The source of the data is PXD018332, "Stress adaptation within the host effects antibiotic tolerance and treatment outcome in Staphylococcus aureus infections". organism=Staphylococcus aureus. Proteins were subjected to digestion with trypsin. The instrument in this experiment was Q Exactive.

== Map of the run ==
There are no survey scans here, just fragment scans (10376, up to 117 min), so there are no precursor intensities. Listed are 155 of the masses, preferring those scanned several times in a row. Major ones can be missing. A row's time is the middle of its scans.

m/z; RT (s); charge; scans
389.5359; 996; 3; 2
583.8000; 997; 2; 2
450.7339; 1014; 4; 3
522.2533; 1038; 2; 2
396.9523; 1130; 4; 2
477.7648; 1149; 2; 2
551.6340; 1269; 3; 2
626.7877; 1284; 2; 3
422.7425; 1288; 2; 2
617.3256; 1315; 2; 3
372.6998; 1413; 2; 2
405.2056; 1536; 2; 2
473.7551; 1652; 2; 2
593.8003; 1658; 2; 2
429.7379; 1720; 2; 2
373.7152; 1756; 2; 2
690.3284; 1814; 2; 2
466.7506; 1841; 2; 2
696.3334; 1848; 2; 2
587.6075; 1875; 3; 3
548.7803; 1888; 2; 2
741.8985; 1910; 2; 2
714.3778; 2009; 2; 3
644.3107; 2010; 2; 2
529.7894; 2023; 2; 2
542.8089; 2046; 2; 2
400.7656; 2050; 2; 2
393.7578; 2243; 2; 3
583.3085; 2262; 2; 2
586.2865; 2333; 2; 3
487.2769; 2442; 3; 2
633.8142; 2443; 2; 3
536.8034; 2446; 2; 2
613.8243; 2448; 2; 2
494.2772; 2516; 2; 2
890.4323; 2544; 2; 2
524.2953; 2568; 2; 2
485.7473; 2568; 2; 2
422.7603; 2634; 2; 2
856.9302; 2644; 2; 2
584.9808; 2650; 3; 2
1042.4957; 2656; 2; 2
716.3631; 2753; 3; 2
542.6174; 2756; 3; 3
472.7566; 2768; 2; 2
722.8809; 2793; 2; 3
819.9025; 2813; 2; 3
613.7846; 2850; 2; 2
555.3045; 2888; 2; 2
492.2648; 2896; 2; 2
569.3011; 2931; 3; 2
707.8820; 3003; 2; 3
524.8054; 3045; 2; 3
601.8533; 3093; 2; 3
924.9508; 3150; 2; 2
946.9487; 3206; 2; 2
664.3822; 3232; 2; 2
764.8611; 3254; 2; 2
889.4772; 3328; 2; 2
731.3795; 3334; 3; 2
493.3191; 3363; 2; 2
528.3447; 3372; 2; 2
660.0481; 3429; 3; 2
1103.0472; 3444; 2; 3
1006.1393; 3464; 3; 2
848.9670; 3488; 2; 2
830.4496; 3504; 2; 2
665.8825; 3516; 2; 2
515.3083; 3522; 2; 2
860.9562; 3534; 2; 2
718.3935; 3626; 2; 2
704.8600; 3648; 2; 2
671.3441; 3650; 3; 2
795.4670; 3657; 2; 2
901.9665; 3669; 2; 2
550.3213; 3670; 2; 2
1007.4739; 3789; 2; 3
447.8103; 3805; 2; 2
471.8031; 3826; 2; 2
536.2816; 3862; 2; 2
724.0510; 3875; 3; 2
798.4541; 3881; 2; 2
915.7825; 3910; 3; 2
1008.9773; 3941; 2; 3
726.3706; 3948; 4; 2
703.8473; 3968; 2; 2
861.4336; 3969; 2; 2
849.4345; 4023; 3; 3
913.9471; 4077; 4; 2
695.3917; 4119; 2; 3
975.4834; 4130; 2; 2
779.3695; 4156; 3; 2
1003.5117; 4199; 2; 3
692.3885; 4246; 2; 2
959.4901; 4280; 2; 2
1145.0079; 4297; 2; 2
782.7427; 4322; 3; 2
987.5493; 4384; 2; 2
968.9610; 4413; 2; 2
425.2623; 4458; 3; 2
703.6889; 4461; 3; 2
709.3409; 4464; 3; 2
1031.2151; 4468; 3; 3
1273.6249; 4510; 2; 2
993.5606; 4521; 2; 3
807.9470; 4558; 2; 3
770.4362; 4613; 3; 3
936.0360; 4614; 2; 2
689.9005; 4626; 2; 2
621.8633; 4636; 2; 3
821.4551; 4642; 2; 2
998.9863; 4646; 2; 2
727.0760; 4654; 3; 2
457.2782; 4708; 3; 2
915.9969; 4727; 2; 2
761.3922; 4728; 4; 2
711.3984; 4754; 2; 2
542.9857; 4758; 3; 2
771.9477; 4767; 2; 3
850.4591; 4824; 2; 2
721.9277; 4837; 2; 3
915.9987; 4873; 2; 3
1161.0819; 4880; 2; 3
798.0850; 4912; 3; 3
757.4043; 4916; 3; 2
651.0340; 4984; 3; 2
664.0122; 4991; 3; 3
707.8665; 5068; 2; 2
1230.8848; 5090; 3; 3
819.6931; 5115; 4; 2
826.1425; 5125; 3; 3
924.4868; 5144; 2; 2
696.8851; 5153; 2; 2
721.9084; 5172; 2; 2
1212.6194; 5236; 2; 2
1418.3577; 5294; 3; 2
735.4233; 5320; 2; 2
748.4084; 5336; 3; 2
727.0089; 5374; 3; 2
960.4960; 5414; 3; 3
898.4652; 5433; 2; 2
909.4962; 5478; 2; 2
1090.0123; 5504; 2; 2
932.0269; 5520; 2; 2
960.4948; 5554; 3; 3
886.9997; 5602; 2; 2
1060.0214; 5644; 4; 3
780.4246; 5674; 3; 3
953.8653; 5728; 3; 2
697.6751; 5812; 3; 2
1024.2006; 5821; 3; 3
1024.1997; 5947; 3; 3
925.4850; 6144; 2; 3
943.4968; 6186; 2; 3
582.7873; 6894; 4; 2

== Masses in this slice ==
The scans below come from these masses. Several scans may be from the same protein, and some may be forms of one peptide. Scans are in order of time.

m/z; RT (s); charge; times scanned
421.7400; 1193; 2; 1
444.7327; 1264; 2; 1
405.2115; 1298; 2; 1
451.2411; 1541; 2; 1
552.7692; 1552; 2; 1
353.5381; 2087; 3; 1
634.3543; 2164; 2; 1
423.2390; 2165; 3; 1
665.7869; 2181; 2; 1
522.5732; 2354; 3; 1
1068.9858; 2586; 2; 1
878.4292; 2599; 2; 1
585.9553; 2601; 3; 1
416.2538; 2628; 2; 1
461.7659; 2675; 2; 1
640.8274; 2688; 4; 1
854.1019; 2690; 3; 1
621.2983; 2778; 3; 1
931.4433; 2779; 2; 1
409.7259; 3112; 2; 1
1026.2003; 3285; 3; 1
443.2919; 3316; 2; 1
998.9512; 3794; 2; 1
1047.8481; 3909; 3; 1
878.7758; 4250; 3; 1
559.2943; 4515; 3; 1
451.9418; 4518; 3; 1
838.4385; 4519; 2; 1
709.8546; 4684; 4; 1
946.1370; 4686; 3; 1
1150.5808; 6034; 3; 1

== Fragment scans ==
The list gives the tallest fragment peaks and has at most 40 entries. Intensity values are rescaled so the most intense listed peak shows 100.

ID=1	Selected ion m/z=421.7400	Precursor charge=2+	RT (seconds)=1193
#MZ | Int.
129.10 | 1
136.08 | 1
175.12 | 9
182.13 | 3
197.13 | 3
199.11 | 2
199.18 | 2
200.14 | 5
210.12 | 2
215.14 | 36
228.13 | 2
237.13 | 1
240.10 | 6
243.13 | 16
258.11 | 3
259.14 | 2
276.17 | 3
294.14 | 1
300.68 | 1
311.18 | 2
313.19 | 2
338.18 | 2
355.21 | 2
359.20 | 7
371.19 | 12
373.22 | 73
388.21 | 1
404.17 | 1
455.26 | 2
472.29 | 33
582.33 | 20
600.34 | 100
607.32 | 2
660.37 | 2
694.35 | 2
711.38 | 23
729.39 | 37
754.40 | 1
Labelled peaks: 175.12 -> y1 | 276.17 -> y2 | 373.22 -> y3 | 472.29 -> y4 | 600.34 -> y5 | 300.68 -> y5++ | 729.39 -> y6 | 243.13 -> b2 | 371.19 -> b3 | 259.14 -> y2-NH3 | 355.21 -> y3-H2O | 455.26 -> y4-NH3 | 228.13 -> y4-NH3++ | 582.33 -> y5-H2O | 711.38 -> y6-H2O | 215.14 -> a2 | 197.13 -> int VP | 199.11 -> int PT | 240.10 -> int EQ-H2O | 258.11 -> int EQ
Best candidate: LEQVPTR [99%]

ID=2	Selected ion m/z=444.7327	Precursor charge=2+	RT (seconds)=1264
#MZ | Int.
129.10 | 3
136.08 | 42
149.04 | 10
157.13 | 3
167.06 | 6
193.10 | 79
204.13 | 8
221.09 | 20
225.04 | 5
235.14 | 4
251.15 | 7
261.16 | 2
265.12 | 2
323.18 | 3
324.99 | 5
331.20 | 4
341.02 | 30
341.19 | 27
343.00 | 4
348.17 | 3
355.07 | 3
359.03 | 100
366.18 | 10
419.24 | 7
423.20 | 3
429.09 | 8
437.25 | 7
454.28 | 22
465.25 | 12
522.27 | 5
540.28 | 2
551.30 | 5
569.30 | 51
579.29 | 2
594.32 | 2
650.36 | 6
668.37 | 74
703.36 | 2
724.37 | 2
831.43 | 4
Labelled peaks: 204.13 -> y2 | 341.19 -> y3 | 454.28 -> y4 | 569.30 -> y5 | 668.37 -> y6 | 831.43 -> y7 | 221.09 -> b2 | 129.10 -> y1-H2O | 323.18 -> y3-H2O | 437.25 -> y4-NH3 | 551.30 -> y5-H2O | 650.36 -> y6-H2O | 193.10 -> a2 | 251.15 -> int LH | 366.18 -> int DLH | 423.20 -> int DLHG | 465.25 -> int VDLH | 136.08 -> immonium Y
Best candidate: GYVDLHGK [99%]

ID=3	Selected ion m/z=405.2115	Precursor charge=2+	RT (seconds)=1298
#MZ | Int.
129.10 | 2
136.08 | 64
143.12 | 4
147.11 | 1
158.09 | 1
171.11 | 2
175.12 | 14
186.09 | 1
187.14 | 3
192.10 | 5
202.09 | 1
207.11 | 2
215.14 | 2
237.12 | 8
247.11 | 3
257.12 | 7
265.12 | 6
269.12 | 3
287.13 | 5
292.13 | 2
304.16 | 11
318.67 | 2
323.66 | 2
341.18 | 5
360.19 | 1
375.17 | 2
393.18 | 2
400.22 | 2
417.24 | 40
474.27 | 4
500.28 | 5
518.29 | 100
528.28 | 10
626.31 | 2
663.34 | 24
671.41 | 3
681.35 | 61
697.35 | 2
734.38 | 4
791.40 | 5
Labelled peaks: 175.12 -> y1 | 304.16 -> y2 | 417.24 -> y3 | 518.29 -> y4 | 681.35 -> y5 | 341.18 -> y5++ | 292.13 -> b3 | 393.18 -> b4 | 158.09 -> y1-NH3 | 287.13 -> y2-NH3 | 400.22 -> y3-NH3 | 500.28 -> y4-H2O | 663.34 -> y5-H2O | 734.38 -> y6-H2O | 375.17 -> b4-H2O | 187.14 -> int TI-CO | 215.14 -> int TI | 237.12 -> int YT-CO | 247.11 -> int YT-H2O | 265.12 -> int YT | 136.08 -> immonium Y
Best candidate: GAYTIER [99%]

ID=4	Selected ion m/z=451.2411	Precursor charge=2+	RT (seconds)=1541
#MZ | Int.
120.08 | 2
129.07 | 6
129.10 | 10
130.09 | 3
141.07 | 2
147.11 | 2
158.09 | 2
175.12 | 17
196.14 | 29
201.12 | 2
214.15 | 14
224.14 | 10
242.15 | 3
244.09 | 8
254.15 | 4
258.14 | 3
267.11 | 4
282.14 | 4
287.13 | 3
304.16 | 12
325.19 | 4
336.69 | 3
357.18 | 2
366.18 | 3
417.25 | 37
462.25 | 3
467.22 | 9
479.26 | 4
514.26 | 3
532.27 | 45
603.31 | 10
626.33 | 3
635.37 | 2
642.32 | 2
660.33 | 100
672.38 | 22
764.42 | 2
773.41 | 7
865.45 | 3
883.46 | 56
Labelled peaks: 175.12 -> y1 | 304.16 -> y2 | 417.25 -> y3 | 532.27 -> y4 | 603.31 -> y5 | 660.33 -> y6 | 773.41 -> y7 | 242.15 -> b2 | 158.09 -> y1-NH3 | 287.13 -> y2-NH3 | 514.26 -> y4-H2O | 642.32 -> y6-H2O | 224.14 -> b2-H2O | 282.14 -> b3-NH3 | 467.22 -> b5-H2O | 214.15 -> a2 | 129.07 -> int GA | 244.09 -> int GAD | 357.18 -> int LGAD
Best candidate: QLGADIER [99%]

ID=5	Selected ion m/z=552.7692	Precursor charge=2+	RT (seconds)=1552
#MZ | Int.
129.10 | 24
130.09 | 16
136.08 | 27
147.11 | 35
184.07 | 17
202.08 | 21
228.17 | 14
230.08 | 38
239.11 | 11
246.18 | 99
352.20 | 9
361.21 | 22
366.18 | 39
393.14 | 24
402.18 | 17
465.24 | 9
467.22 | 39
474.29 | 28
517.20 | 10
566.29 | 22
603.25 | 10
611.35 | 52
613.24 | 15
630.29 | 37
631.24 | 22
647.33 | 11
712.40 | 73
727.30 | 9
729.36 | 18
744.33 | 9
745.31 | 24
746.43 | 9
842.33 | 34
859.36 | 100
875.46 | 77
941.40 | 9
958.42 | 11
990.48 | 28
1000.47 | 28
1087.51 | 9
Labelled peaks: 147.11 -> y1 | 246.18 -> y2 | 361.21 -> y3 | 474.29 -> y4 | 611.35 -> y5 | 712.40 -> y6 | 875.46 -> y7 | 990.48 -> y8 | 230.08 -> b2 | 393.14 -> b3 | 631.24 -> b5 | 744.33 -> b6 | 859.36 -> b7 | 958.42 -> b8 | 129.10 -> y1-H2O | 130.09 -> y1-NH3 | 228.17 -> y2-H2O | 613.24 -> b5-H2O | 727.30 -> b6-NH3 | 842.33 -> b7-NH3 | 941.40 -> b8-NH3 | 202.08 -> a2 | 603.25 -> a5 | 239.11 -> int TH | 352.20 -> int THI | 366.18 -> int HID | 402.18 -> int YTH | 465.24 -> int HIDV | 467.22 -> int THID | 517.20 -> int DYTH | 136.08 -> immonium Y
Best candidate: NDYTHIDVK [99%]

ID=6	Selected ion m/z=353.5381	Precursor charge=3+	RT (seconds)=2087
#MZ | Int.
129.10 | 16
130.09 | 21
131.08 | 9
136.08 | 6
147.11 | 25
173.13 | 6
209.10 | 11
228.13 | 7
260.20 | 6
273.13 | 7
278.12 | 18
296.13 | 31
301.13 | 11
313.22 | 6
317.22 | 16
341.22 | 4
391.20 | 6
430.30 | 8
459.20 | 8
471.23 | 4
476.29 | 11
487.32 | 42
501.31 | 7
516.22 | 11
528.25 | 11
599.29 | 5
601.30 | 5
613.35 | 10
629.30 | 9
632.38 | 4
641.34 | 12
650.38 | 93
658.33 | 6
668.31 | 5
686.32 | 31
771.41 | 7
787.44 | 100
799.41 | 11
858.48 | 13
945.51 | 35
Labelled peaks: 147.11 -> y1 | 260.20 -> y2 | 317.22 -> y3 | 430.30 -> y4 | 487.32 -> y5 | 650.38 -> y6 | 787.44 -> y7 | 858.48 -> y8 | 945.51 -> y9 | 629.30 -> b6 | 799.41 -> b8 | 129.10 -> y1-H2O | 130.09 -> y1-NH3 | 173.13 -> a2 | 601.30 -> a6 | 771.41 -> a8 | 209.10 -> int AH | 228.13 -> int GLG | 273.13 -> int HY-CO | 278.12 -> int SAH-H2O | 296.13 -> int SAH | 301.13 -> int HY | 341.22 -> int GLGL | 391.20 -> int YGLG | 459.20 -> int SAHY | 471.23 -> int HYGL | 136.08 -> immonium Y
Best candidate: LSAHYGLGLK [99%]

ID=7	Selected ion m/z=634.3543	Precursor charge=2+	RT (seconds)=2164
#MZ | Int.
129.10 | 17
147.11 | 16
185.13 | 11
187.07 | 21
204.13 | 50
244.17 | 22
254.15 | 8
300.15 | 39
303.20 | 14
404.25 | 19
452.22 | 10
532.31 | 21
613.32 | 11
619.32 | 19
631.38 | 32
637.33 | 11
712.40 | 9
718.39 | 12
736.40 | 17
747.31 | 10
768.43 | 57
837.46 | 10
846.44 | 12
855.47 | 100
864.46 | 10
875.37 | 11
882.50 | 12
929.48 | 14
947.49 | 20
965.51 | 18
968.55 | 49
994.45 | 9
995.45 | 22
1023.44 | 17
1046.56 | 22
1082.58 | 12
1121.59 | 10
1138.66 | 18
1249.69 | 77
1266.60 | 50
Labelled peaks: 147.11 -> y1 | 204.13 -> y2 | 303.20 -> y3 | 404.25 -> y4 | 532.31 -> y5 | 631.38 -> y6 | 768.43 -> y7 | 855.47 -> y8 | 968.55 -> y9 | 1138.66 -> y11 | 187.07 -> b2 | 300.15 -> b3 | 637.33 -> b6 | 736.40 -> b7 | 864.46 -> b8 | 965.51 -> b9 | 1121.59 -> b11 | 129.10 -> y1-H2O | 837.46 -> y8-H2O | 619.32 -> b6-H2O | 718.39 -> b7-H2O | 846.44 -> b8-H2O | 947.49 -> b9-H2O | 1046.56 -> b10-H2O | 452.22 -> int SHVQ
Best candidate: EGLLSHVQTVGK [99%]
Looks chimeric with: IAAEGLVHVETK, charge 2, m/z 633.86; its peaks: 185.13 -> b2 | 613.32 -> y5 | 712.40 -> y6 | 882.50 -> y8 | 1082.58 -> y10

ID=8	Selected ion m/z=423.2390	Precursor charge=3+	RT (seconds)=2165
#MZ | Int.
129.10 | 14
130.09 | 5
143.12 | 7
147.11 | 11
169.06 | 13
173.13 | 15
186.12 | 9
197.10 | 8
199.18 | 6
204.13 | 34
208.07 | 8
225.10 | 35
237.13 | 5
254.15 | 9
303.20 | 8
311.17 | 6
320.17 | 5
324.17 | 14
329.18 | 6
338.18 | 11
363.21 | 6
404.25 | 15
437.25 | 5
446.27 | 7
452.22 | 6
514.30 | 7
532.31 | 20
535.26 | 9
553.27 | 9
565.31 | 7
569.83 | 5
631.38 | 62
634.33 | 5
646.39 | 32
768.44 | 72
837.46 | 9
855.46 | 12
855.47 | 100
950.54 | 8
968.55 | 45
Same neutral mass as scan 7, in a different charge state and at about the same time. Recurring here: that scan's y2, y3, y4, y5, y6, y7, y8 and y9.
Labelled peaks: 147.11 -> y1 | 204.13 -> y2 | 303.20 -> y3 | 404.25 -> y4 | 532.31 -> y5 | 631.38 -> y6 | 768.44 -> y7 | 855.47 -> y8 | 968.55 -> y9 | 569.83 -> y11++ | 129.10 -> y1-H2O | 130.09 -> y1-NH3 | 186.12 -> y2-H2O | 514.30 -> y5-H2O | 837.46 -> y8-H2O | 950.54 -> y9-H2O | 169.06 -> b2-H2O | 197.10 -> int SH-CO | 225.10 -> int SH | 237.13 -> int HV | 311.17 -> int VQT-H2O | 320.17 -> int LSH-H2O | 324.17 -> int SHV | 329.18 -> int VQT | 338.18 -> int LSH | 437.25 -> int LSHV | 452.22 -> int SHVQ
Best candidate: EGLLSHVQTVGK [99%]

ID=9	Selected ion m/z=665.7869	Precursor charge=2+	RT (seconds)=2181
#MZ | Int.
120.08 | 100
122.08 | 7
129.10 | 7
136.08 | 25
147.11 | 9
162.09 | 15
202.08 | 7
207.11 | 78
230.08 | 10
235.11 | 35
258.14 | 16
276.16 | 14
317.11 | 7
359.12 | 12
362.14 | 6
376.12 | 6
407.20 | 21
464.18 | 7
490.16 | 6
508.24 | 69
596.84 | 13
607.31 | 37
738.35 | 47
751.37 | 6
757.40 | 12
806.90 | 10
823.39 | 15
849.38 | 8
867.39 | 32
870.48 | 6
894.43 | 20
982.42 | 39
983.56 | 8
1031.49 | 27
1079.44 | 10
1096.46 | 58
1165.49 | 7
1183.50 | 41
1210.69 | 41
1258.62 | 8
Labelled peaks: 147.11 -> y1 | 276.16 -> y2 | 407.20 -> y3 | 508.24 -> y4 | 607.31 -> y5 | 738.35 -> y6 | 867.39 -> y7 | 982.42 -> y8 | 1096.46 -> y9 | 1183.50 -> y10 | 235.11 -> b2 | 464.18 -> b4 | 129.10 -> y1-H2O | 258.14 -> y2-H2O | 849.38 -> y7-H2O | 1079.44 -> y9-NH3 | 1165.49 -> y10-H2O | 207.11 -> a2 | 202.08 -> int SN | 230.08 -> int ND | 317.11 -> int SND | 359.12 -> int NDE | 362.14 -> int TME | 376.12 -> int DEM | 490.16 -> int NDEM | 120.08 -> immonium F
Best candidate: FSNDEMVTMEK [99%]

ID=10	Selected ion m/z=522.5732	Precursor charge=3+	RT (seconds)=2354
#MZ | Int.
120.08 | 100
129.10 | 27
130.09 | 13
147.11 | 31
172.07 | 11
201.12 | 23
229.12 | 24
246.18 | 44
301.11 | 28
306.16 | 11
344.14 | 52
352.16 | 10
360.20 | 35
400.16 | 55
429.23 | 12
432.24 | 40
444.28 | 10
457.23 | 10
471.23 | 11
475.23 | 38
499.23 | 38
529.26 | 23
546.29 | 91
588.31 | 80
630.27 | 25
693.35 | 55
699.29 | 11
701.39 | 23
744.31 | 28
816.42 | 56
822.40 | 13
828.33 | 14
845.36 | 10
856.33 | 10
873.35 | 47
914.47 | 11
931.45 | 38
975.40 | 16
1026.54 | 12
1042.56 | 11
Labelled peaks: 147.11 -> y1 | 246.18 -> y2 | 432.24 -> y4 | 546.29 -> y5 | 693.35 -> y6 | 822.40 -> y7 | 400.16 -> b3 | 499.23 -> b4 | 630.27 -> b5 | 744.31 -> b6 | 873.35 -> b7 | 129.10 -> y1-H2O | 130.09 -> y1-NH3 | 529.26 -> y5-NH3 | 856.33 -> b7-NH3 | 471.23 -> a4 | 845.36 -> a7 | 172.07 -> int NG | 301.11 -> int NGE | 352.16 -> int DHV | 120.08 -> immonium F
Best candidate: FDHVMNEFNGEVK [99%]
Looks chimeric with: LDDILDQGR, charge 2, m/z 522.77; its peaks: 229.12 -> b2 | 344.14 -> b3 | 360.20 -> y3 | 457.23 -> b4 | 475.23 -> y4 | 588.31 -> y5 | 701.39 -> y6 | 816.42 -> y7 | 931.45 -> y8

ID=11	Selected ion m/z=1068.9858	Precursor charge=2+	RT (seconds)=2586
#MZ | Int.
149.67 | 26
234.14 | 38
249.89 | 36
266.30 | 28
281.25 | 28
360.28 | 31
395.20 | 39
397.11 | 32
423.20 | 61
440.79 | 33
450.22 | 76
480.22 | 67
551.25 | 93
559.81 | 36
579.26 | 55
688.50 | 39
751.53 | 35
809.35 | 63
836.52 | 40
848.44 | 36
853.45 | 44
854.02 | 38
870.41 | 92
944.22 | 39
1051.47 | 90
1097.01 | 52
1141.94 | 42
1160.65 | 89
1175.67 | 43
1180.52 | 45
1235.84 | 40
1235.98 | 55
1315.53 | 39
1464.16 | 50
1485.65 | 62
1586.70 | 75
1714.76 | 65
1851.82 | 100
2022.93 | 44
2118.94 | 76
Labelled peaks: 234.14 -> y2 | 450.22 -> y4 | 579.26 -> y5 | 809.35 -> y7 | 1051.47 -> y9 | 1180.52 -> y10 | 1485.65 -> y13 | 1586.70 -> y14 | 1714.76 -> y16 | 1851.82 -> y17 | 423.20 -> b4 | 480.22 -> b5 | 551.25 -> b6 | 870.41 -> b9 | 395.20 -> a4
Best candidate: DGIHGATFASEELTEESESK [99%]

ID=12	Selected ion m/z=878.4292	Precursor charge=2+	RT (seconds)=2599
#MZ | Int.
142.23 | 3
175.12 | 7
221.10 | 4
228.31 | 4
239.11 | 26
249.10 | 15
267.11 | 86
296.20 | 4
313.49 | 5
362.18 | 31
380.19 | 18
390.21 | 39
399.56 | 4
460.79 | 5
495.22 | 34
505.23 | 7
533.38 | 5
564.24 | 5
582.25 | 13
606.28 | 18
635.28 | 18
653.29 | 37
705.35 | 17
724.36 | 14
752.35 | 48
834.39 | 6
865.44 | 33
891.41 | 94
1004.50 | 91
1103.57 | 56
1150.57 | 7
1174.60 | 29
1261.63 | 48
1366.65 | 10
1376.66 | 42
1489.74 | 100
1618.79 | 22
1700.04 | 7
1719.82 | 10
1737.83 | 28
Labelled peaks: 175.12 -> y1 | 390.21 -> y3 | 505.23 -> y4 | 606.28 -> y5 | 705.35 -> y6 | 834.39 -> y7 | 891.41 -> y8 | 1004.50 -> y9 | 1103.57 -> y10 | 1174.60 -> y11 | 1261.63 -> y12 | 1376.66 -> y13 | 1489.74 -> y14 | 1618.79 -> y15 | 267.11 -> b2 | 380.19 -> b3 | 495.22 -> b4 | 582.25 -> b5 | 653.29 -> b6 | 752.35 -> b7 | 865.44 -> b8 | 1150.57 -> b11 | 1366.65 -> b13 | 249.10 -> b2-H2O | 362.18 -> b3-H2O | 564.24 -> b5-H2O | 635.28 -> b6-H2O | 239.11 -> a2 | 724.36 -> a7
Best candidate: HELDSAVIGEVTDTNR [99%]

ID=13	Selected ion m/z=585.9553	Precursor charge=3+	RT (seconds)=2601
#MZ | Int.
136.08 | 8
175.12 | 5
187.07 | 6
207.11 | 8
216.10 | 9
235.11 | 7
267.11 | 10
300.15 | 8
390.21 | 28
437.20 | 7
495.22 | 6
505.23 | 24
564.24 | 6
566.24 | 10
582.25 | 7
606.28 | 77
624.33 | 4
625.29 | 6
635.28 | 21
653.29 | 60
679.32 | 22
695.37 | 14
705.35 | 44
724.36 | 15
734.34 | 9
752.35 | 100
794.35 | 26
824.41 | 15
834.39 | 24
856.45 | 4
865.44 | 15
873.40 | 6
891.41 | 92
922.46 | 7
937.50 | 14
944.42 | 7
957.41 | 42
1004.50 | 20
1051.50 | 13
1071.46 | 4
The same neutral mass as scan 12, in a different charge state and at about the same time. Recurring here: that scan's y1, y3, y4, y5, y6, y7, y8 and y9.
Labelled peaks: 175.12 -> y1 | 390.21 -> y3 | 505.23 -> y4 | 606.28 -> y5 | 705.35 -> y6 | 834.39 -> y7 | 891.41 -> y8 | 1004.50 -> y9 | 267.11 -> b2 | 495.22 -> b4 | 582.25 -> b5 | 653.29 -> b6 | 752.35 -> b7 | 865.44 -> b8 | 922.46 -> b9 | 1051.50 -> b10 | 734.34 -> b14++ | 873.40 -> y8-H2O | 564.24 -> b5-H2O | 635.28 -> b6-H2O | 625.29 -> a6 | 724.36 -> a7 | 187.07 -> int GE | 216.10 -> int TN | 300.15 -> int IGE
Best candidate: HELDSAVIGEVTDTNR [99%]

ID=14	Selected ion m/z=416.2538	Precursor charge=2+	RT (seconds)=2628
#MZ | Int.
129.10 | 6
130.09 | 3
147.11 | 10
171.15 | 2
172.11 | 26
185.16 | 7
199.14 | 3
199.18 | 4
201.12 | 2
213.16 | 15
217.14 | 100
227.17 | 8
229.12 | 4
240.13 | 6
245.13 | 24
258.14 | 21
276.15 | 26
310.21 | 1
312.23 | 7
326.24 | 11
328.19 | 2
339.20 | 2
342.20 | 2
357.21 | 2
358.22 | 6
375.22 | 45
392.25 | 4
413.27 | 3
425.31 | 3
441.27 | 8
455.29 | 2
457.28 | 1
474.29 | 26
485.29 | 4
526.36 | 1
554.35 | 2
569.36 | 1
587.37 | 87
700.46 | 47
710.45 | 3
Labelled peaks: 147.11 -> y1 | 276.15 -> y2 | 375.22 -> y3 | 474.29 -> y4 | 587.37 -> y5 | 700.46 -> y6 | 245.13 -> b2 | 358.22 -> b3 | 457.28 -> b4 | 129.10 -> y1-H2O | 130.09 -> y1-NH3 | 258.14 -> y2-H2O | 357.21 -> y3-H2O | 569.36 -> y5-H2O | 217.14 -> a2 | 171.15 -> int VV-CO | 185.16 -> int LV-CO | 199.14 -> int VV | 199.18 -> int LL-CO | 201.12 -> int VE-CO | 213.16 -> int LV | 227.17 -> int LL | 229.12 -> int VE | 312.23 -> int LVV | 326.24 -> int LLV | 328.19 -> int VVE | 425.31 -> int LLVV | 441.27 -> int LVVE
Best candidate: MLLVVEK [99%]

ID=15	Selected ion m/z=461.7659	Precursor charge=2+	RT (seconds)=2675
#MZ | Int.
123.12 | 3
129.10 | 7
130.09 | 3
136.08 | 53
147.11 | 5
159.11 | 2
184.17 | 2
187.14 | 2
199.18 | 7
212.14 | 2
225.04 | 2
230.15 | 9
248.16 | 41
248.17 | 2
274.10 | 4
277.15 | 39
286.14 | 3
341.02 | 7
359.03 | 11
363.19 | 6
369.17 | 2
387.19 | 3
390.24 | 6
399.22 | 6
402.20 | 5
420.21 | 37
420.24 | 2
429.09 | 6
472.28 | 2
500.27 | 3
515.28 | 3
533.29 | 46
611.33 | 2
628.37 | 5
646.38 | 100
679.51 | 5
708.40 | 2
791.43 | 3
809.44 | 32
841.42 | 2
Labelled peaks: 147.11 -> y1 | 248.16 -> y2 | 363.19 -> y3 | 420.21 -> y4 | 533.29 -> y5 | 646.38 -> y6 | 809.44 -> y7 | 277.15 -> b2 | 390.24 -> b3 | 129.10 -> y1-H2O | 130.09 -> y1-NH3 | 230.15 -> y2-H2O | 402.20 -> y4-H2O | 515.28 -> y5-H2O | 628.37 -> y6-H2O | 791.43 -> y7-H2O | 274.10 -> int GDT | 286.14 -> int IGD | 387.19 -> int IGDT | 399.22 -> int LIGD | 136.08 -> immonium Y
Best candidate: LYLIGDTK [99%]

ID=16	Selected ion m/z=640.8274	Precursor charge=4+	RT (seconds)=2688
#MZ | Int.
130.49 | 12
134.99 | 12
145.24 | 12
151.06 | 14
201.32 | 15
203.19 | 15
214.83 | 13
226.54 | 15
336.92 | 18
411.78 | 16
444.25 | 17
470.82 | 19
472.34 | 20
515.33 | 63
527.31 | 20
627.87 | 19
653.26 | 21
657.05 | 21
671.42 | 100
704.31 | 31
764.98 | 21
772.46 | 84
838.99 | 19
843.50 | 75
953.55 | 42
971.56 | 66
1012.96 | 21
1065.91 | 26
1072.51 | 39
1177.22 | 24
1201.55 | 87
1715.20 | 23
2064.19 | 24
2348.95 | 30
Labelled peaks: 515.33 -> y5 | 671.42 -> y7 | 772.46 -> y8 | 843.50 -> y9 | 971.56 -> y11 | 704.31 -> b6 | 1072.51 -> b10 | 1201.55 -> b11 | 953.55 -> y11-H2O
Best candidate: VESHNHPSAIEPYQGAATGVGGIIR [90%]

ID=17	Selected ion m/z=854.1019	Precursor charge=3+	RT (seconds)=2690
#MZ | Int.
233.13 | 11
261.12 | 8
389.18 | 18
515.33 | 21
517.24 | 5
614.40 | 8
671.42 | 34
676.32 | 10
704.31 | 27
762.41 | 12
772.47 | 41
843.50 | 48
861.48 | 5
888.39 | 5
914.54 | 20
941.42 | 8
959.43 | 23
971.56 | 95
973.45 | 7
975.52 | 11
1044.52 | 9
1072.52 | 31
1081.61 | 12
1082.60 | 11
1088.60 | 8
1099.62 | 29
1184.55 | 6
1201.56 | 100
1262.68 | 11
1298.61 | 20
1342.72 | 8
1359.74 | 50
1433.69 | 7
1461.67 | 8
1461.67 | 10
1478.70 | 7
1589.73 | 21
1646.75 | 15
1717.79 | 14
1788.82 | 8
The same neutral mass as scan 16, in a different charge state and at about the same time. Shared peaks include scan 16's b6, b10, b11, y5, y7, y8, y9 and y11.
Labelled peaks: 515.33 -> y5 | 614.40 -> y6 | 671.42 -> y7 | 772.47 -> y8 | 843.50 -> y9 | 914.54 -> y10 | 971.56 -> y11 | 1099.62 -> y12 | 1262.68 -> y13 | 1359.74 -> y14 | 704.31 -> b6 | 888.39 -> b8 | 959.43 -> b9 | 1072.52 -> b10 | 1201.56 -> b11 | 1298.61 -> b12 | 1461.67 -> b13 | 1589.73 -> b14 | 1646.75 -> b15 | 1717.79 -> b16 | 1788.82 -> b17 | 1081.61 -> y12-H2O | 1082.60 -> y12-NH3 | 1342.72 -> y14-NH3 | 941.42 -> b9-H2O | 676.32 -> a6 | 1044.52 -> a10 | 1433.69 -> a13 | 233.13 -> int PY-CO | 261.12 -> int PY | 389.18 -> int PYQ | 517.24 -> int PYQGA
Best candidate: VESHNHPSAIEPYQGAATGVGGIIR [99%]
Looks chimeric with: LNDYDLNVTQATVSR, charge 2, m/z 854.93; its peaks: 762.41 -> y7 | 861.48 -> y8 | 975.52 -> y9 | 1088.60 -> y10

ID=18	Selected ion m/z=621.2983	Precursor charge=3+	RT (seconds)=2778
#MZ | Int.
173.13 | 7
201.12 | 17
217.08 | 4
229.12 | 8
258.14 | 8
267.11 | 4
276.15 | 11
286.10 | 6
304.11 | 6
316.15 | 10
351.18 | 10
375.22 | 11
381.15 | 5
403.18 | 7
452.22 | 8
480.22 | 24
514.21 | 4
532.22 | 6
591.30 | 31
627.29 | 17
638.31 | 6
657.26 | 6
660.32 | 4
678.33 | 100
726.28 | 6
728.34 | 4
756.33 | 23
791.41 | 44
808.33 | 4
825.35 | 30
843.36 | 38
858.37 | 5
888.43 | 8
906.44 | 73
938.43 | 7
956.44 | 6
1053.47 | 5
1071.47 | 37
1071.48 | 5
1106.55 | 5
Labelled peaks: 276.15 -> y2 | 375.22 -> y3 | 591.30 -> y5 | 678.33 -> y6 | 791.41 -> y7 | 906.44 -> y8 | 1106.55 -> y10 | 351.18 -> b3 | 480.22 -> b4 | 627.29 -> b5 | 756.33 -> b6 | 843.36 -> b7 | 956.44 -> b8 | 1071.48 -> b9 | 258.14 -> y2-H2O | 660.32 -> y6-H2O | 888.43 -> y8-H2O | 825.35 -> b7-H2O | 938.43 -> b8-H2O | 1053.47 -> b9-H2O | 452.22 -> a4 | 728.34 -> a6 | 173.13 -> int SL-CO | 201.12 -> int SL | 217.08 -> int ES | 229.12 -> int LD | 267.11 -> int HE | 286.10 -> int SSE-H2O | 304.11 -> int SSE | 316.15 -> int SLD | 381.15 -> int NHE | 403.18 -> int DLSS
Best candidate: VNHEFESLDLSSEVEK [99%]

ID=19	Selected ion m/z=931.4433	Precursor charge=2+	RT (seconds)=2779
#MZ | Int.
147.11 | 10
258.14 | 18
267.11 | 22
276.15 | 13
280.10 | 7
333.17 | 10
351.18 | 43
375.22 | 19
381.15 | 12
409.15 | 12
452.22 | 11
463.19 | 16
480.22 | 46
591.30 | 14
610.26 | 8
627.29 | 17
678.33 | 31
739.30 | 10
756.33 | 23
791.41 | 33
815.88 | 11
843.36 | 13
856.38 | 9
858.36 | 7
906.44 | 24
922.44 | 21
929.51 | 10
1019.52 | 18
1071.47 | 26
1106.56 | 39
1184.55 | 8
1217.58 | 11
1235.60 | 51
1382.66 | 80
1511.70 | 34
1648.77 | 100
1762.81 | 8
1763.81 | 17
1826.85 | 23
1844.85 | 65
The same neutral mass as scan 18, at another charge and at about the same time. The peaks in common include that scan's b9, y2, y3, y5, y6, y7, y8 and y10.
Labelled peaks: 147.11 -> y1 | 276.15 -> y2 | 375.22 -> y3 | 591.30 -> y5 | 678.33 -> y6 | 791.41 -> y7 | 906.44 -> y8 | 1019.52 -> y9 | 1106.56 -> y10 | 1235.60 -> y11 | 1382.66 -> y12 | 1511.70 -> y13 | 1648.77 -> y14 | 1762.81 -> y15 | 351.18 -> b3 | 480.22 -> b4 | 627.29 -> b5 | 756.33 -> b6 | 843.36 -> b7 | 1071.47 -> b9 | 1184.55 -> b10 | 258.14 -> y2-H2O | 1217.58 -> y11-H2O | 815.88 -> y14-H2O++ | 333.17 -> b3-H2O | 463.19 -> b4-NH3 | 610.26 -> b5-NH3 | 739.30 -> b6-NH3 | 452.22 -> a4 | 922.44 -> prec-H2O++ | 267.11 -> int HE | 381.15 -> int NHE
Best candidate: VNHEFESLDLSSEVEK [99%]

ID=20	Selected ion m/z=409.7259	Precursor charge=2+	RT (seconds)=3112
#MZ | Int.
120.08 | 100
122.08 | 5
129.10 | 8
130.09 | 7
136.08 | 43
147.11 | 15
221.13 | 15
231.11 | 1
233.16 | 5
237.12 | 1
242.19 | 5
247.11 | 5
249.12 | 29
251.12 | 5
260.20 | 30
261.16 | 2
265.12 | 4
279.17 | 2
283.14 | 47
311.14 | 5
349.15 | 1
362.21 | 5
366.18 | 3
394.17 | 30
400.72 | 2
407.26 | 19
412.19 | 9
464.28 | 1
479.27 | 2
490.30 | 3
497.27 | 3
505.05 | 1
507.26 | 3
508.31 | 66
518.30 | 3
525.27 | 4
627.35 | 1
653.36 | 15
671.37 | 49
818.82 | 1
Labelled peaks: 147.11 -> y1 | 407.26 -> y3 | 508.31 -> y4 | 311.14 -> b3 | 412.19 -> b4 | 525.27 -> b5 | 129.10 -> y1-H2O | 130.09 -> y1-NH3 | 490.30 -> y4-H2O | 394.17 -> b4-H2O | 507.26 -> b5-H2O | 283.14 -> a3 | 497.27 -> a5 | 400.72 -> prec-H2O++ | 233.16 -> int IF-CO | 261.16 -> int IF | 362.21 -> int TIF | 120.08 -> immonium F
Best candidate: [-17.0265]-QAQTIFK [85%]

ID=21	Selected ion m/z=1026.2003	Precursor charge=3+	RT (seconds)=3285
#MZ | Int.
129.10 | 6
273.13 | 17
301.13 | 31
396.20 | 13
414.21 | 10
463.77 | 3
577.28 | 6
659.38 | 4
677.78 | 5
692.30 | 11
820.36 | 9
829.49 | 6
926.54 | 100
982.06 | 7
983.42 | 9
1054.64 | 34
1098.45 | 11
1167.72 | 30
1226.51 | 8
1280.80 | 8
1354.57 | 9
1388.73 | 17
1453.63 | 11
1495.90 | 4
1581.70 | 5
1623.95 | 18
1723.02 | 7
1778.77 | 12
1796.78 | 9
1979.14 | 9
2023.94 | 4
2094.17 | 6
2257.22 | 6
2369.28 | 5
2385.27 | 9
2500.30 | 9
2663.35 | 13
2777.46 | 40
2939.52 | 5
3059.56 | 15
Labelled peaks: 659.38 -> y6 | 829.49 -> y8 | 926.54 -> y9 | 463.77 -> y9++ | 1054.64 -> y10 | 1167.72 -> y11 | 1280.80 -> y12 | 1495.90 -> y14 | 1623.95 -> y16 | 1723.02 -> y17 | 1979.14 -> y19 | 2094.17 -> y20 | 2257.22 -> y21 | 2385.27 -> y22 | 2500.30 -> y23 | 2663.35 -> y24 | 1388.73 -> y25++ | 2939.52 -> y26 | 301.13 -> b2 | 414.21 -> b3 | 577.28 -> b4 | 692.30 -> b5 | 820.36 -> b6 | 983.42 -> b7 | 1098.45 -> b8 | 1226.51 -> b9 | 1354.57 -> b10 | 677.78 -> b10++ | 1453.63 -> b11 | 1581.70 -> b13 | 1796.78 -> b15 | 396.20 -> b3-H2O | 1778.77 -> b15-H2O | 273.13 -> a2
Best candidate: HYLYDQYDQQVGANTIIKPGLQASVVR [99%]

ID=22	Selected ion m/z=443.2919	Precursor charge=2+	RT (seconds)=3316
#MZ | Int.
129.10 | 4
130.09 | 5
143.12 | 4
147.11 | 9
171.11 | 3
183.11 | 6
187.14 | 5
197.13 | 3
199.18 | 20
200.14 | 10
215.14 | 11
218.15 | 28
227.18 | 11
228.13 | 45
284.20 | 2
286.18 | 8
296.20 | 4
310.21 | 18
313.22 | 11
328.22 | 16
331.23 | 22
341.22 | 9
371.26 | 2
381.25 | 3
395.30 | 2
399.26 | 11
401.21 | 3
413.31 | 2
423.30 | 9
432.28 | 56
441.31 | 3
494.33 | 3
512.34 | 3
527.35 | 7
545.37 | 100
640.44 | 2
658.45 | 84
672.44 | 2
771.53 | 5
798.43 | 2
Labelled peaks: 147.11 -> y1 | 218.15 -> y2 | 331.23 -> y3 | 432.28 -> y4 | 545.37 -> y5 | 658.45 -> y6 | 771.53 -> y7 | 228.13 -> b3 | 341.22 -> b4 | 129.10 -> y1-H2O | 130.09 -> y1-NH3 | 313.22 -> y3-H2O | 527.35 -> y5-H2O | 640.44 -> y6-H2O | 200.14 -> a3 | 143.12 -> int GL-CO | 171.11 -> int GL | 187.14 -> int IT-CO | 197.13 -> int IT-H2O | 199.18 -> int LL-CO | 215.14 -> int IT | 227.18 -> int LL | 284.20 -> int GLL | 286.18 -> int TLA | 310.21 -> int LIT-H2O | 328.22 -> int LIT | 399.26 -> int ITLA | 441.31 -> int LLIT
Best candidate: GGLLITLAK [99%]

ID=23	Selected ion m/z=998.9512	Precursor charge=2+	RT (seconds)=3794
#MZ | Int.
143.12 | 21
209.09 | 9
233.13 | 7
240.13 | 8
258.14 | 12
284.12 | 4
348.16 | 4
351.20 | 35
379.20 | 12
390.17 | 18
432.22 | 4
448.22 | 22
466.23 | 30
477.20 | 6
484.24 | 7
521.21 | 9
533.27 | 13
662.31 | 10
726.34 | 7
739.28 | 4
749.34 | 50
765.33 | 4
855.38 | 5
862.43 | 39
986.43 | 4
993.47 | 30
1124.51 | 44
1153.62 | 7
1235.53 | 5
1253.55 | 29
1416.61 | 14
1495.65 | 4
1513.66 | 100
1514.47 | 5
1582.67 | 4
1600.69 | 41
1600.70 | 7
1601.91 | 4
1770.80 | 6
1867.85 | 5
Labelled peaks: 432.22 -> y3 | 533.27 -> y4 | 662.31 -> y5 | 749.34 -> y6 | 862.43 -> y7 | 993.47 -> y8 | 1124.51 -> y9 | 1253.55 -> y10 | 1416.61 -> y11 | 1513.66 -> y12 | 1600.70 -> y13 | 1770.80 -> y15 | 1867.85 -> y16 | 284.12 -> b3 | 484.24 -> b5 | 1235.53 -> y10-H2O | 1495.65 -> y12-H2O | 1582.67 -> y13-H2O | 209.09 -> b2-H2O | 379.20 -> b4-H2O | 466.23 -> b5-H2O | 726.34 -> b7-H2O | 855.38 -> b8-H2O | 986.43 -> b9-H2O | 240.13 -> int GIS-H2O | 258.14 -> int GIS | 348.16 -> int SPY | 390.17 -> int PYE | 477.20 -> int SPYE | 521.21 -> int PYEM | 765.33 -> int PYEMML
Best candidate: EPGISPYEMMLSETQER [99%]

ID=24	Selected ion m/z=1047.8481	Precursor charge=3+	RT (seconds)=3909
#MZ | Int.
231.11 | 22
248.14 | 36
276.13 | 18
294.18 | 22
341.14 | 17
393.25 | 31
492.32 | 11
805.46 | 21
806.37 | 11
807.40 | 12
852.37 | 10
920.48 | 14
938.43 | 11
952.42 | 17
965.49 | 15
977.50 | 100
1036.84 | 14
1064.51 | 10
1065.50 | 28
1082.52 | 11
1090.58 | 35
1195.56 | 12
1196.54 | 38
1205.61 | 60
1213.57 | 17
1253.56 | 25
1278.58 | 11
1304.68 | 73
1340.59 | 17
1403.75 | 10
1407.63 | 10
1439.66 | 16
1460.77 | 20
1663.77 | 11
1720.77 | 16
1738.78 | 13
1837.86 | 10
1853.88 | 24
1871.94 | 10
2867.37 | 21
Labelled peaks: 294.18 -> y2 | 393.25 -> y3 | 492.32 -> y4 | 805.46 -> y7 | 920.48 -> y8 | 977.50 -> y9 | 1090.58 -> y10 | 1205.61 -> y11 | 1304.68 -> y12 | 1403.75 -> y13 | 1460.77 -> y14 | 1871.94 -> y19 | 276.13 -> b2 | 1082.52 -> b10 | 1213.57 -> b11 | 1738.78 -> b18 | 1837.86 -> b19 | 952.42 -> b9-NH3 | 1064.51 -> b10-H2O | 1065.50 -> b10-NH3 | 1195.56 -> b11-H2O | 1196.54 -> b11-NH3 | 1253.56 -> b12-NH3 | 1407.63 -> b14-NH3 | 1720.77 -> b18-H2O | 248.14 -> a2 | 341.14 -> int GPGE
Best candidate: QFPTSGDHVLMGPGEGAGVVDIGDNQAVVFK [99%]

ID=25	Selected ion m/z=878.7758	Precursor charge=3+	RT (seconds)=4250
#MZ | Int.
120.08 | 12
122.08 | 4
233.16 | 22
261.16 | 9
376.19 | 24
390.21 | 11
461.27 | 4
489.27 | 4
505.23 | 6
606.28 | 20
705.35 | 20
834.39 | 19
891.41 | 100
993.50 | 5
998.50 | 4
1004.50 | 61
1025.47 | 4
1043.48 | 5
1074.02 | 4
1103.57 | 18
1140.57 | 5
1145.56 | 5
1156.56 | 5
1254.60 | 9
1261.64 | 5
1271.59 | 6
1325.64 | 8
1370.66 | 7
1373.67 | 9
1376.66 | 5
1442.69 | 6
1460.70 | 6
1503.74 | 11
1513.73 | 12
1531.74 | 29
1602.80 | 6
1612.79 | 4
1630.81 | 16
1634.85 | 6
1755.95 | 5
Compared with scan 13, the neutral mass is about 878.46 Da heavier. The peaks in common include scan 13's y3, y4, y5, y6, y7, y8 and y9. Moved by the same mass: scan 13's b2 to 1145.56 (b9 here), b4 to 1373.67 (b11 here), b5 to 1460.70 (b12 here), b6 to 1531.74 (b13 here), b7 to 1630.81 (b14 here).
Labelled peaks: 390.21 -> y3 | 505.23 -> y4 | 606.28 -> y5 | 705.35 -> y6 | 834.39 -> y7 | 891.41 -> y8 | 1004.50 -> y9 | 1103.57 -> y10 | 1261.64 -> y12 | 1376.66 -> y13 | 261.16 -> b2 | 376.19 -> b3 | 489.27 -> b4 | 1145.56 -> b9 | 1373.67 -> b11 | 1460.70 -> b12 | 1531.74 -> b13 | 1630.81 -> b14 | 998.50 -> b8-H2O | 1442.69 -> b12-H2O | 1513.73 -> b13-H2O | 1612.79 -> b14-H2O | 233.16 -> a2 | 461.27 -> a4 | 1503.74 -> a13 | 1602.80 -> a14 | 120.08 -> immonium F
Best candidate: FLDLFDKHELDSAVIGEVTDTNR [99%]

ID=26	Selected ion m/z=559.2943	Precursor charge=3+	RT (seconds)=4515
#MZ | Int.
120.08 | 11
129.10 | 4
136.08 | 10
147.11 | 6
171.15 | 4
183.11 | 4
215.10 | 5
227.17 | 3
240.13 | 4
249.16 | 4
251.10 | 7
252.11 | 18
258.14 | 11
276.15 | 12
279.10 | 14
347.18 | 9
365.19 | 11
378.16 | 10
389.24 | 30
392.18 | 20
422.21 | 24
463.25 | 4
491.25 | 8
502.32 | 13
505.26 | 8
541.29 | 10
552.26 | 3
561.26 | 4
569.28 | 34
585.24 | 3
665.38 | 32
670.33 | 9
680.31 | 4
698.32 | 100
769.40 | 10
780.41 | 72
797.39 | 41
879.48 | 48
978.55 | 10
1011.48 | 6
Labelled peaks: 147.11 -> y1 | 276.15 -> y2 | 389.24 -> y3 | 502.32 -> y4 | 665.38 -> y5 | 780.41 -> y6 | 879.48 -> y7 | 978.55 -> y8 | 252.11 -> b2 | 365.19 -> b3 | 422.21 -> b4 | 569.28 -> b5 | 698.32 -> b6 | 797.39 -> b7 | 1011.48 -> b9 | 129.10 -> y1-H2O | 258.14 -> y2-H2O | 347.18 -> b3-H2O | 552.26 -> b5-NH3 | 680.31 -> b6-H2O | 541.29 -> a5 | 670.33 -> a6 | 769.40 -> a7 | 215.10 -> int VD | 227.17 -> int IL | 251.10 -> int DY-CO | 279.10 -> int DY | 378.16 -> int VDY | 392.18 -> int DYI | 491.25 -> int VDYI | 505.26 -> int DYIL | 120.08 -> immonium F | 136.08 -> immonium Y
Best candidate: HNIGFEVVDYILEK [99%]

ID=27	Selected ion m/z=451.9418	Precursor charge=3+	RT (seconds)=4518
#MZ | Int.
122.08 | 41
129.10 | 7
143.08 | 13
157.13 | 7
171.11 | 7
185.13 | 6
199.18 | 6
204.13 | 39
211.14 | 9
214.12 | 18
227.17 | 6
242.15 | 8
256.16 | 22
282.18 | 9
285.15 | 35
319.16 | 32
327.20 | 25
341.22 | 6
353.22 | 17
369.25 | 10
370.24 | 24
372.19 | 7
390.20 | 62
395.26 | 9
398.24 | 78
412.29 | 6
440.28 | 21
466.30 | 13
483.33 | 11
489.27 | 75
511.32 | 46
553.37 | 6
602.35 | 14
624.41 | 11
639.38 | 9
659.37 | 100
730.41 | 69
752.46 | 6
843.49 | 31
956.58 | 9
Labelled peaks: 204.13 -> y2 | 319.16 -> y3 | 390.20 -> y4 | 489.27 -> y5 | 602.35 -> y6 | 659.37 -> y7 | 730.41 -> y8 | 843.49 -> y9 | 956.58 -> y10 | 143.08 -> b2 | 214.12 -> b3 | 285.15 -> b4 | 398.24 -> b5 | 511.32 -> b6 | 624.41 -> b7 | 752.46 -> b9 | 129.10 -> y1-H2O | 372.19 -> y4-H2O | 370.24 -> a5 | 483.33 -> a6 | 157.13 -> int AL-CO | 171.11 -> int GL | 185.13 -> int AL | 199.18 -> int LI-CO | 227.17 -> int LI | 242.15 -> int LAG | 256.16 -> int AAL | 327.20 -> int AAAL | 341.22 -> int AGLV | 369.25 -> int AALI
Best candidate: AAAALILAGLVADGK [99%]

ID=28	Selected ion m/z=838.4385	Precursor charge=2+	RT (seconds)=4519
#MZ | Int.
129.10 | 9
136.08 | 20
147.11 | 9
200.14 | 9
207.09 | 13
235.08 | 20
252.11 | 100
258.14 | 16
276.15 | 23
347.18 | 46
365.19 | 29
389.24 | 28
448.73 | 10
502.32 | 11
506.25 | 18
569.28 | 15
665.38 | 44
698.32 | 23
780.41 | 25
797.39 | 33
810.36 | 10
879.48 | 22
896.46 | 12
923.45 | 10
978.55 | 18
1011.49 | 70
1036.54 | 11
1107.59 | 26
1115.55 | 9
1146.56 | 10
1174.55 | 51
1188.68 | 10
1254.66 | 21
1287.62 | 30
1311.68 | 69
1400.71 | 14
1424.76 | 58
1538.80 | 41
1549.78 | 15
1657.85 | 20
The same neutral mass as scan 26, at another charge and at about the same time. The peaks in common include scan 26's y1, y2, y3, y4, y5, y6, y7 and y8.
Labelled peaks: 147.11 -> y1 | 276.15 -> y2 | 389.24 -> y3 | 502.32 -> y4 | 665.38 -> y5 | 780.41 -> y6 | 879.48 -> y7 | 978.55 -> y8 | 1107.59 -> y9 | 1254.66 -> y10 | 1311.68 -> y11 | 1424.76 -> y12 | 1538.80 -> y13 | 252.11 -> b2 | 365.19 -> b3 | 569.28 -> b5 | 698.32 -> b6 | 797.39 -> b7 | 896.46 -> b8 | 448.73 -> b8++ | 1011.49 -> b9 | 506.25 -> b9++ | 1174.55 -> b10 | 1287.62 -> b11 | 1400.71 -> b12 | 129.10 -> y1-H2O | 258.14 -> y2-H2O | 235.08 -> b2-NH3 | 347.18 -> b3-H2O | 1146.56 -> a10 | 136.08 -> immonium Y
Best candidate: HNIGFEVVDYILEK [99%]

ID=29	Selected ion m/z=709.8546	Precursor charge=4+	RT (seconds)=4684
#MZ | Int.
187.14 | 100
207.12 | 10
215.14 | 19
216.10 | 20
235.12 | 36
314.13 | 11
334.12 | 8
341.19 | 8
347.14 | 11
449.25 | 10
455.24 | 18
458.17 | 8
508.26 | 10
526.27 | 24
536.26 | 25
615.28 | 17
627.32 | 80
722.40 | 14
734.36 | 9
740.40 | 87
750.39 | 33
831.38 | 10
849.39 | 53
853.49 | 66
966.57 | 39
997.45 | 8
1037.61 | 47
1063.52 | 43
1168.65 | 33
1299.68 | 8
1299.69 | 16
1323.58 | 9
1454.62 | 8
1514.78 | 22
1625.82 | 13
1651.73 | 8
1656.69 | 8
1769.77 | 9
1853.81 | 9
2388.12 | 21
Labelled peaks: 341.19 -> y3 | 455.24 -> y4 | 526.27 -> y5 | 627.32 -> y6 | 740.40 -> y7 | 853.49 -> y8 | 966.57 -> y9 | 1037.61 -> y10 | 1168.65 -> y11 | 1299.69 -> y12 | 1514.78 -> y14 | 215.14 -> b2 | 449.25 -> b4 | 750.39 -> b7 | 1063.52 -> b10 | 722.40 -> y7-H2O | 1625.82 -> y15-NH3 | 1651.73 -> b15-NH3 | 1853.81 -> b17-NH3 | 187.14 -> a2 | 207.12 -> int PH-CO | 216.10 -> int QS | 235.12 -> int PH | 314.13 -> int PTD | 334.12 -> int MMA | 347.14 -> int MQS | 536.26 -> int PHPGF | 615.28 -> int PGFPTD
Best candidate: TLPHPGFPTDMQSQMMALLLTANGHK [99%]

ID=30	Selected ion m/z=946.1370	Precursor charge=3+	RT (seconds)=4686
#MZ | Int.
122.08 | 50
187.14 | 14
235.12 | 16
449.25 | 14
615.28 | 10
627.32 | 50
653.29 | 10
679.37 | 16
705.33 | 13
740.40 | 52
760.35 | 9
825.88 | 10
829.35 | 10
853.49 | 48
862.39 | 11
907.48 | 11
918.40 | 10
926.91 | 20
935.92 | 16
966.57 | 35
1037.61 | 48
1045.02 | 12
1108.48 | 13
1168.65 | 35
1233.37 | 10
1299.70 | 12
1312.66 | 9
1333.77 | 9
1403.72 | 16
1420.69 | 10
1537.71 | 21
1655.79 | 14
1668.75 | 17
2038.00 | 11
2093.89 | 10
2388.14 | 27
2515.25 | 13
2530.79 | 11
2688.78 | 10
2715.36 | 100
The same neutral mass as scan 29, at another charge and at about the same time. The peaks in common include scan 29's b4, y6, y7, y8, y9, y10, y11 and y12.
Labelled peaks: 627.32 -> y6 | 740.40 -> y7 | 853.49 -> y8 | 966.57 -> y9 | 1037.61 -> y10 | 1168.65 -> y11 | 1299.70 -> y12 | 2388.14 -> y22 | 449.25 -> b4 | 705.33 -> b13++ | 1537.71 -> b14 | 1668.75 -> b15 | 935.92 -> b17++ | 760.35 -> b14-H2O++ | 825.88 -> b15-H2O++ | 926.91 -> b17-H2O++ | 187.14 -> a2 | 235.12 -> int PH | 615.28 -> int PGFPTD
Best candidate: TLPHPGFPTDMQSQMMALLLTANGHK [90%]

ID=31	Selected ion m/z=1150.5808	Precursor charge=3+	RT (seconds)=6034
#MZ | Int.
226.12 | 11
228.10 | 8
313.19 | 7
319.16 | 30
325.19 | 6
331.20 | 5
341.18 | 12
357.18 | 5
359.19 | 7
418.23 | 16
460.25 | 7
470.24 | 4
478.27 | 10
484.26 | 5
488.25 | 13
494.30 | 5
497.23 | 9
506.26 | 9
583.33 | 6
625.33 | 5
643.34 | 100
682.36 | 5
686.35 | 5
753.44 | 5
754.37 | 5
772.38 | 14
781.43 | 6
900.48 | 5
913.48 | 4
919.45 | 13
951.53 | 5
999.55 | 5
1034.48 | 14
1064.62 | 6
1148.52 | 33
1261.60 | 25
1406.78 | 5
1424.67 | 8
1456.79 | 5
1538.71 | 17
Labelled peaks: 319.16 -> y3 | 418.23 -> y4 | 643.34 -> y6 | 772.38 -> y7 | 919.45 -> y8 | 1034.48 -> y9 | 1148.52 -> y10 | 1261.60 -> y11 | 1424.67 -> y12 | 1538.71 -> y13 | 359.19 -> b4 | 506.26 -> b5 | 900.48 -> b9 | 999.55 -> b10 | 1456.79 -> b15 | 625.33 -> y6-H2O | 754.37 -> y7-H2O | 228.10 -> b3-H2O | 341.18 -> b4-H2O | 488.25 -> b5-H2O | 686.35 -> b7-H2O | 331.20 -> a4 | 478.27 -> a5 | 226.12 -> int PQ | 325.19 -> int PQV | 357.18 -> int IEN | 484.26 -> int PVVGM | 494.30 -> int PTPVV | 497.23 -> int PQVGD | 583.33 -> int PVVGMV
Best candidate: GTSIFPTPVVGMVGLIENVNYLNDFEPQVGDK [90%]

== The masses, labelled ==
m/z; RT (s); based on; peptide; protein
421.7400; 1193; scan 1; LEQVPTR; purL
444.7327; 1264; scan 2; GYVDLHGK; murA1
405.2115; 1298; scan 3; GAYTIER; pth
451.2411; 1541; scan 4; QLGADIER; murA1
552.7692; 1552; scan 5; NDYTHIDVK; purL
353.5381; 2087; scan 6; LSAHYGLGLK; purL
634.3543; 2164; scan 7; EGLLSHVQTVGK; purL
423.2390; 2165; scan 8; EGLLSHVQTVGK; purL
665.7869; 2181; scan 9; FSNDEMVTMEK; pth
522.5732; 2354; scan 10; FDHVMNEFNGEVK; pth
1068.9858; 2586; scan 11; DGIHGATFASEELTEESESK; purL
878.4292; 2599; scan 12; HELDSAVIGEVTDTNR; purL
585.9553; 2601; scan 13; HELDSAVIGEVTDTNR; purL
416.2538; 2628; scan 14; MLLVVEK; purL
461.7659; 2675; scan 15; LYLIGDTK; purL
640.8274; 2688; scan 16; VESHNHPSAIEPYQGAATGVGGIIR; purL
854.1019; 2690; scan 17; VESHNHPSAIEPYQGAATGVGGIIR; purL
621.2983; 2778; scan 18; VNHEFESLDLSSEVEK; purL
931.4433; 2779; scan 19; VNHEFESLDLSSEVEK; purL
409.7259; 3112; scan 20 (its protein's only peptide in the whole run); [-17.0265]-QAQTIFK; Terminase (A0A517KME2) (rests on one peptide)
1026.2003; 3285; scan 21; HYLYDQYDQQVGANTIIKPGLQASVVR; purL
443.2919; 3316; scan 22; GGLLITLAK; purL
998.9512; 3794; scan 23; EPGISPYEMMLSETQER; purL
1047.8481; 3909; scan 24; QFPTSGDHVLMGPGEGAGVVDIGDNQAVVFK; a variant or close relative of purL
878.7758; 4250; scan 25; FLDLFDKHELDSAVIGEVTDTNR; purL
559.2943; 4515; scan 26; HNIGFEVVDYILEK; pth
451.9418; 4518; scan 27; AAAALILAGLVADGK; murA1
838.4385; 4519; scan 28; HNIGFEVVDYILEK; pth
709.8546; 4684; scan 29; TLPHPGFPTDMQSQMMALLLTANGHK; murA1
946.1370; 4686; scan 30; TLPHPGFPTDMQSQMMALLLTANGHK; murA1
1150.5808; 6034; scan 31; GTSIFPTPVVGMVGLIENVNYLNDFEPQVGDK; purL

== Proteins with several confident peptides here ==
- Scans 1, 5, 6, 7, 8, 11, 12, 13, 14, 15, 16, 17, 18, 19, 21, 22, 23, 24, 25 and 31: 16 peptides of Phosphoribosylformylglycinamidine synthase subunit PurL (purL, P65900) or of its close relatives.
- Scans 2, 4, 27, 29 and 30: 4 peptides of UDP-N-acetylglucosamine 1-carboxyvinyltransferase 1 (murA1, Q931H5). These scans cover residues 299-324, 375-389, 401-408 and 411-418 of its 421 residues.
- Scans 3, 9, 10, 26 and 28: 4 peptides of Peptidyl-tRNA hydrolase (pth, Q6YP15). These scans cover residues 19-32, 44-50, 150-160 and 178-190 of its 190 residues.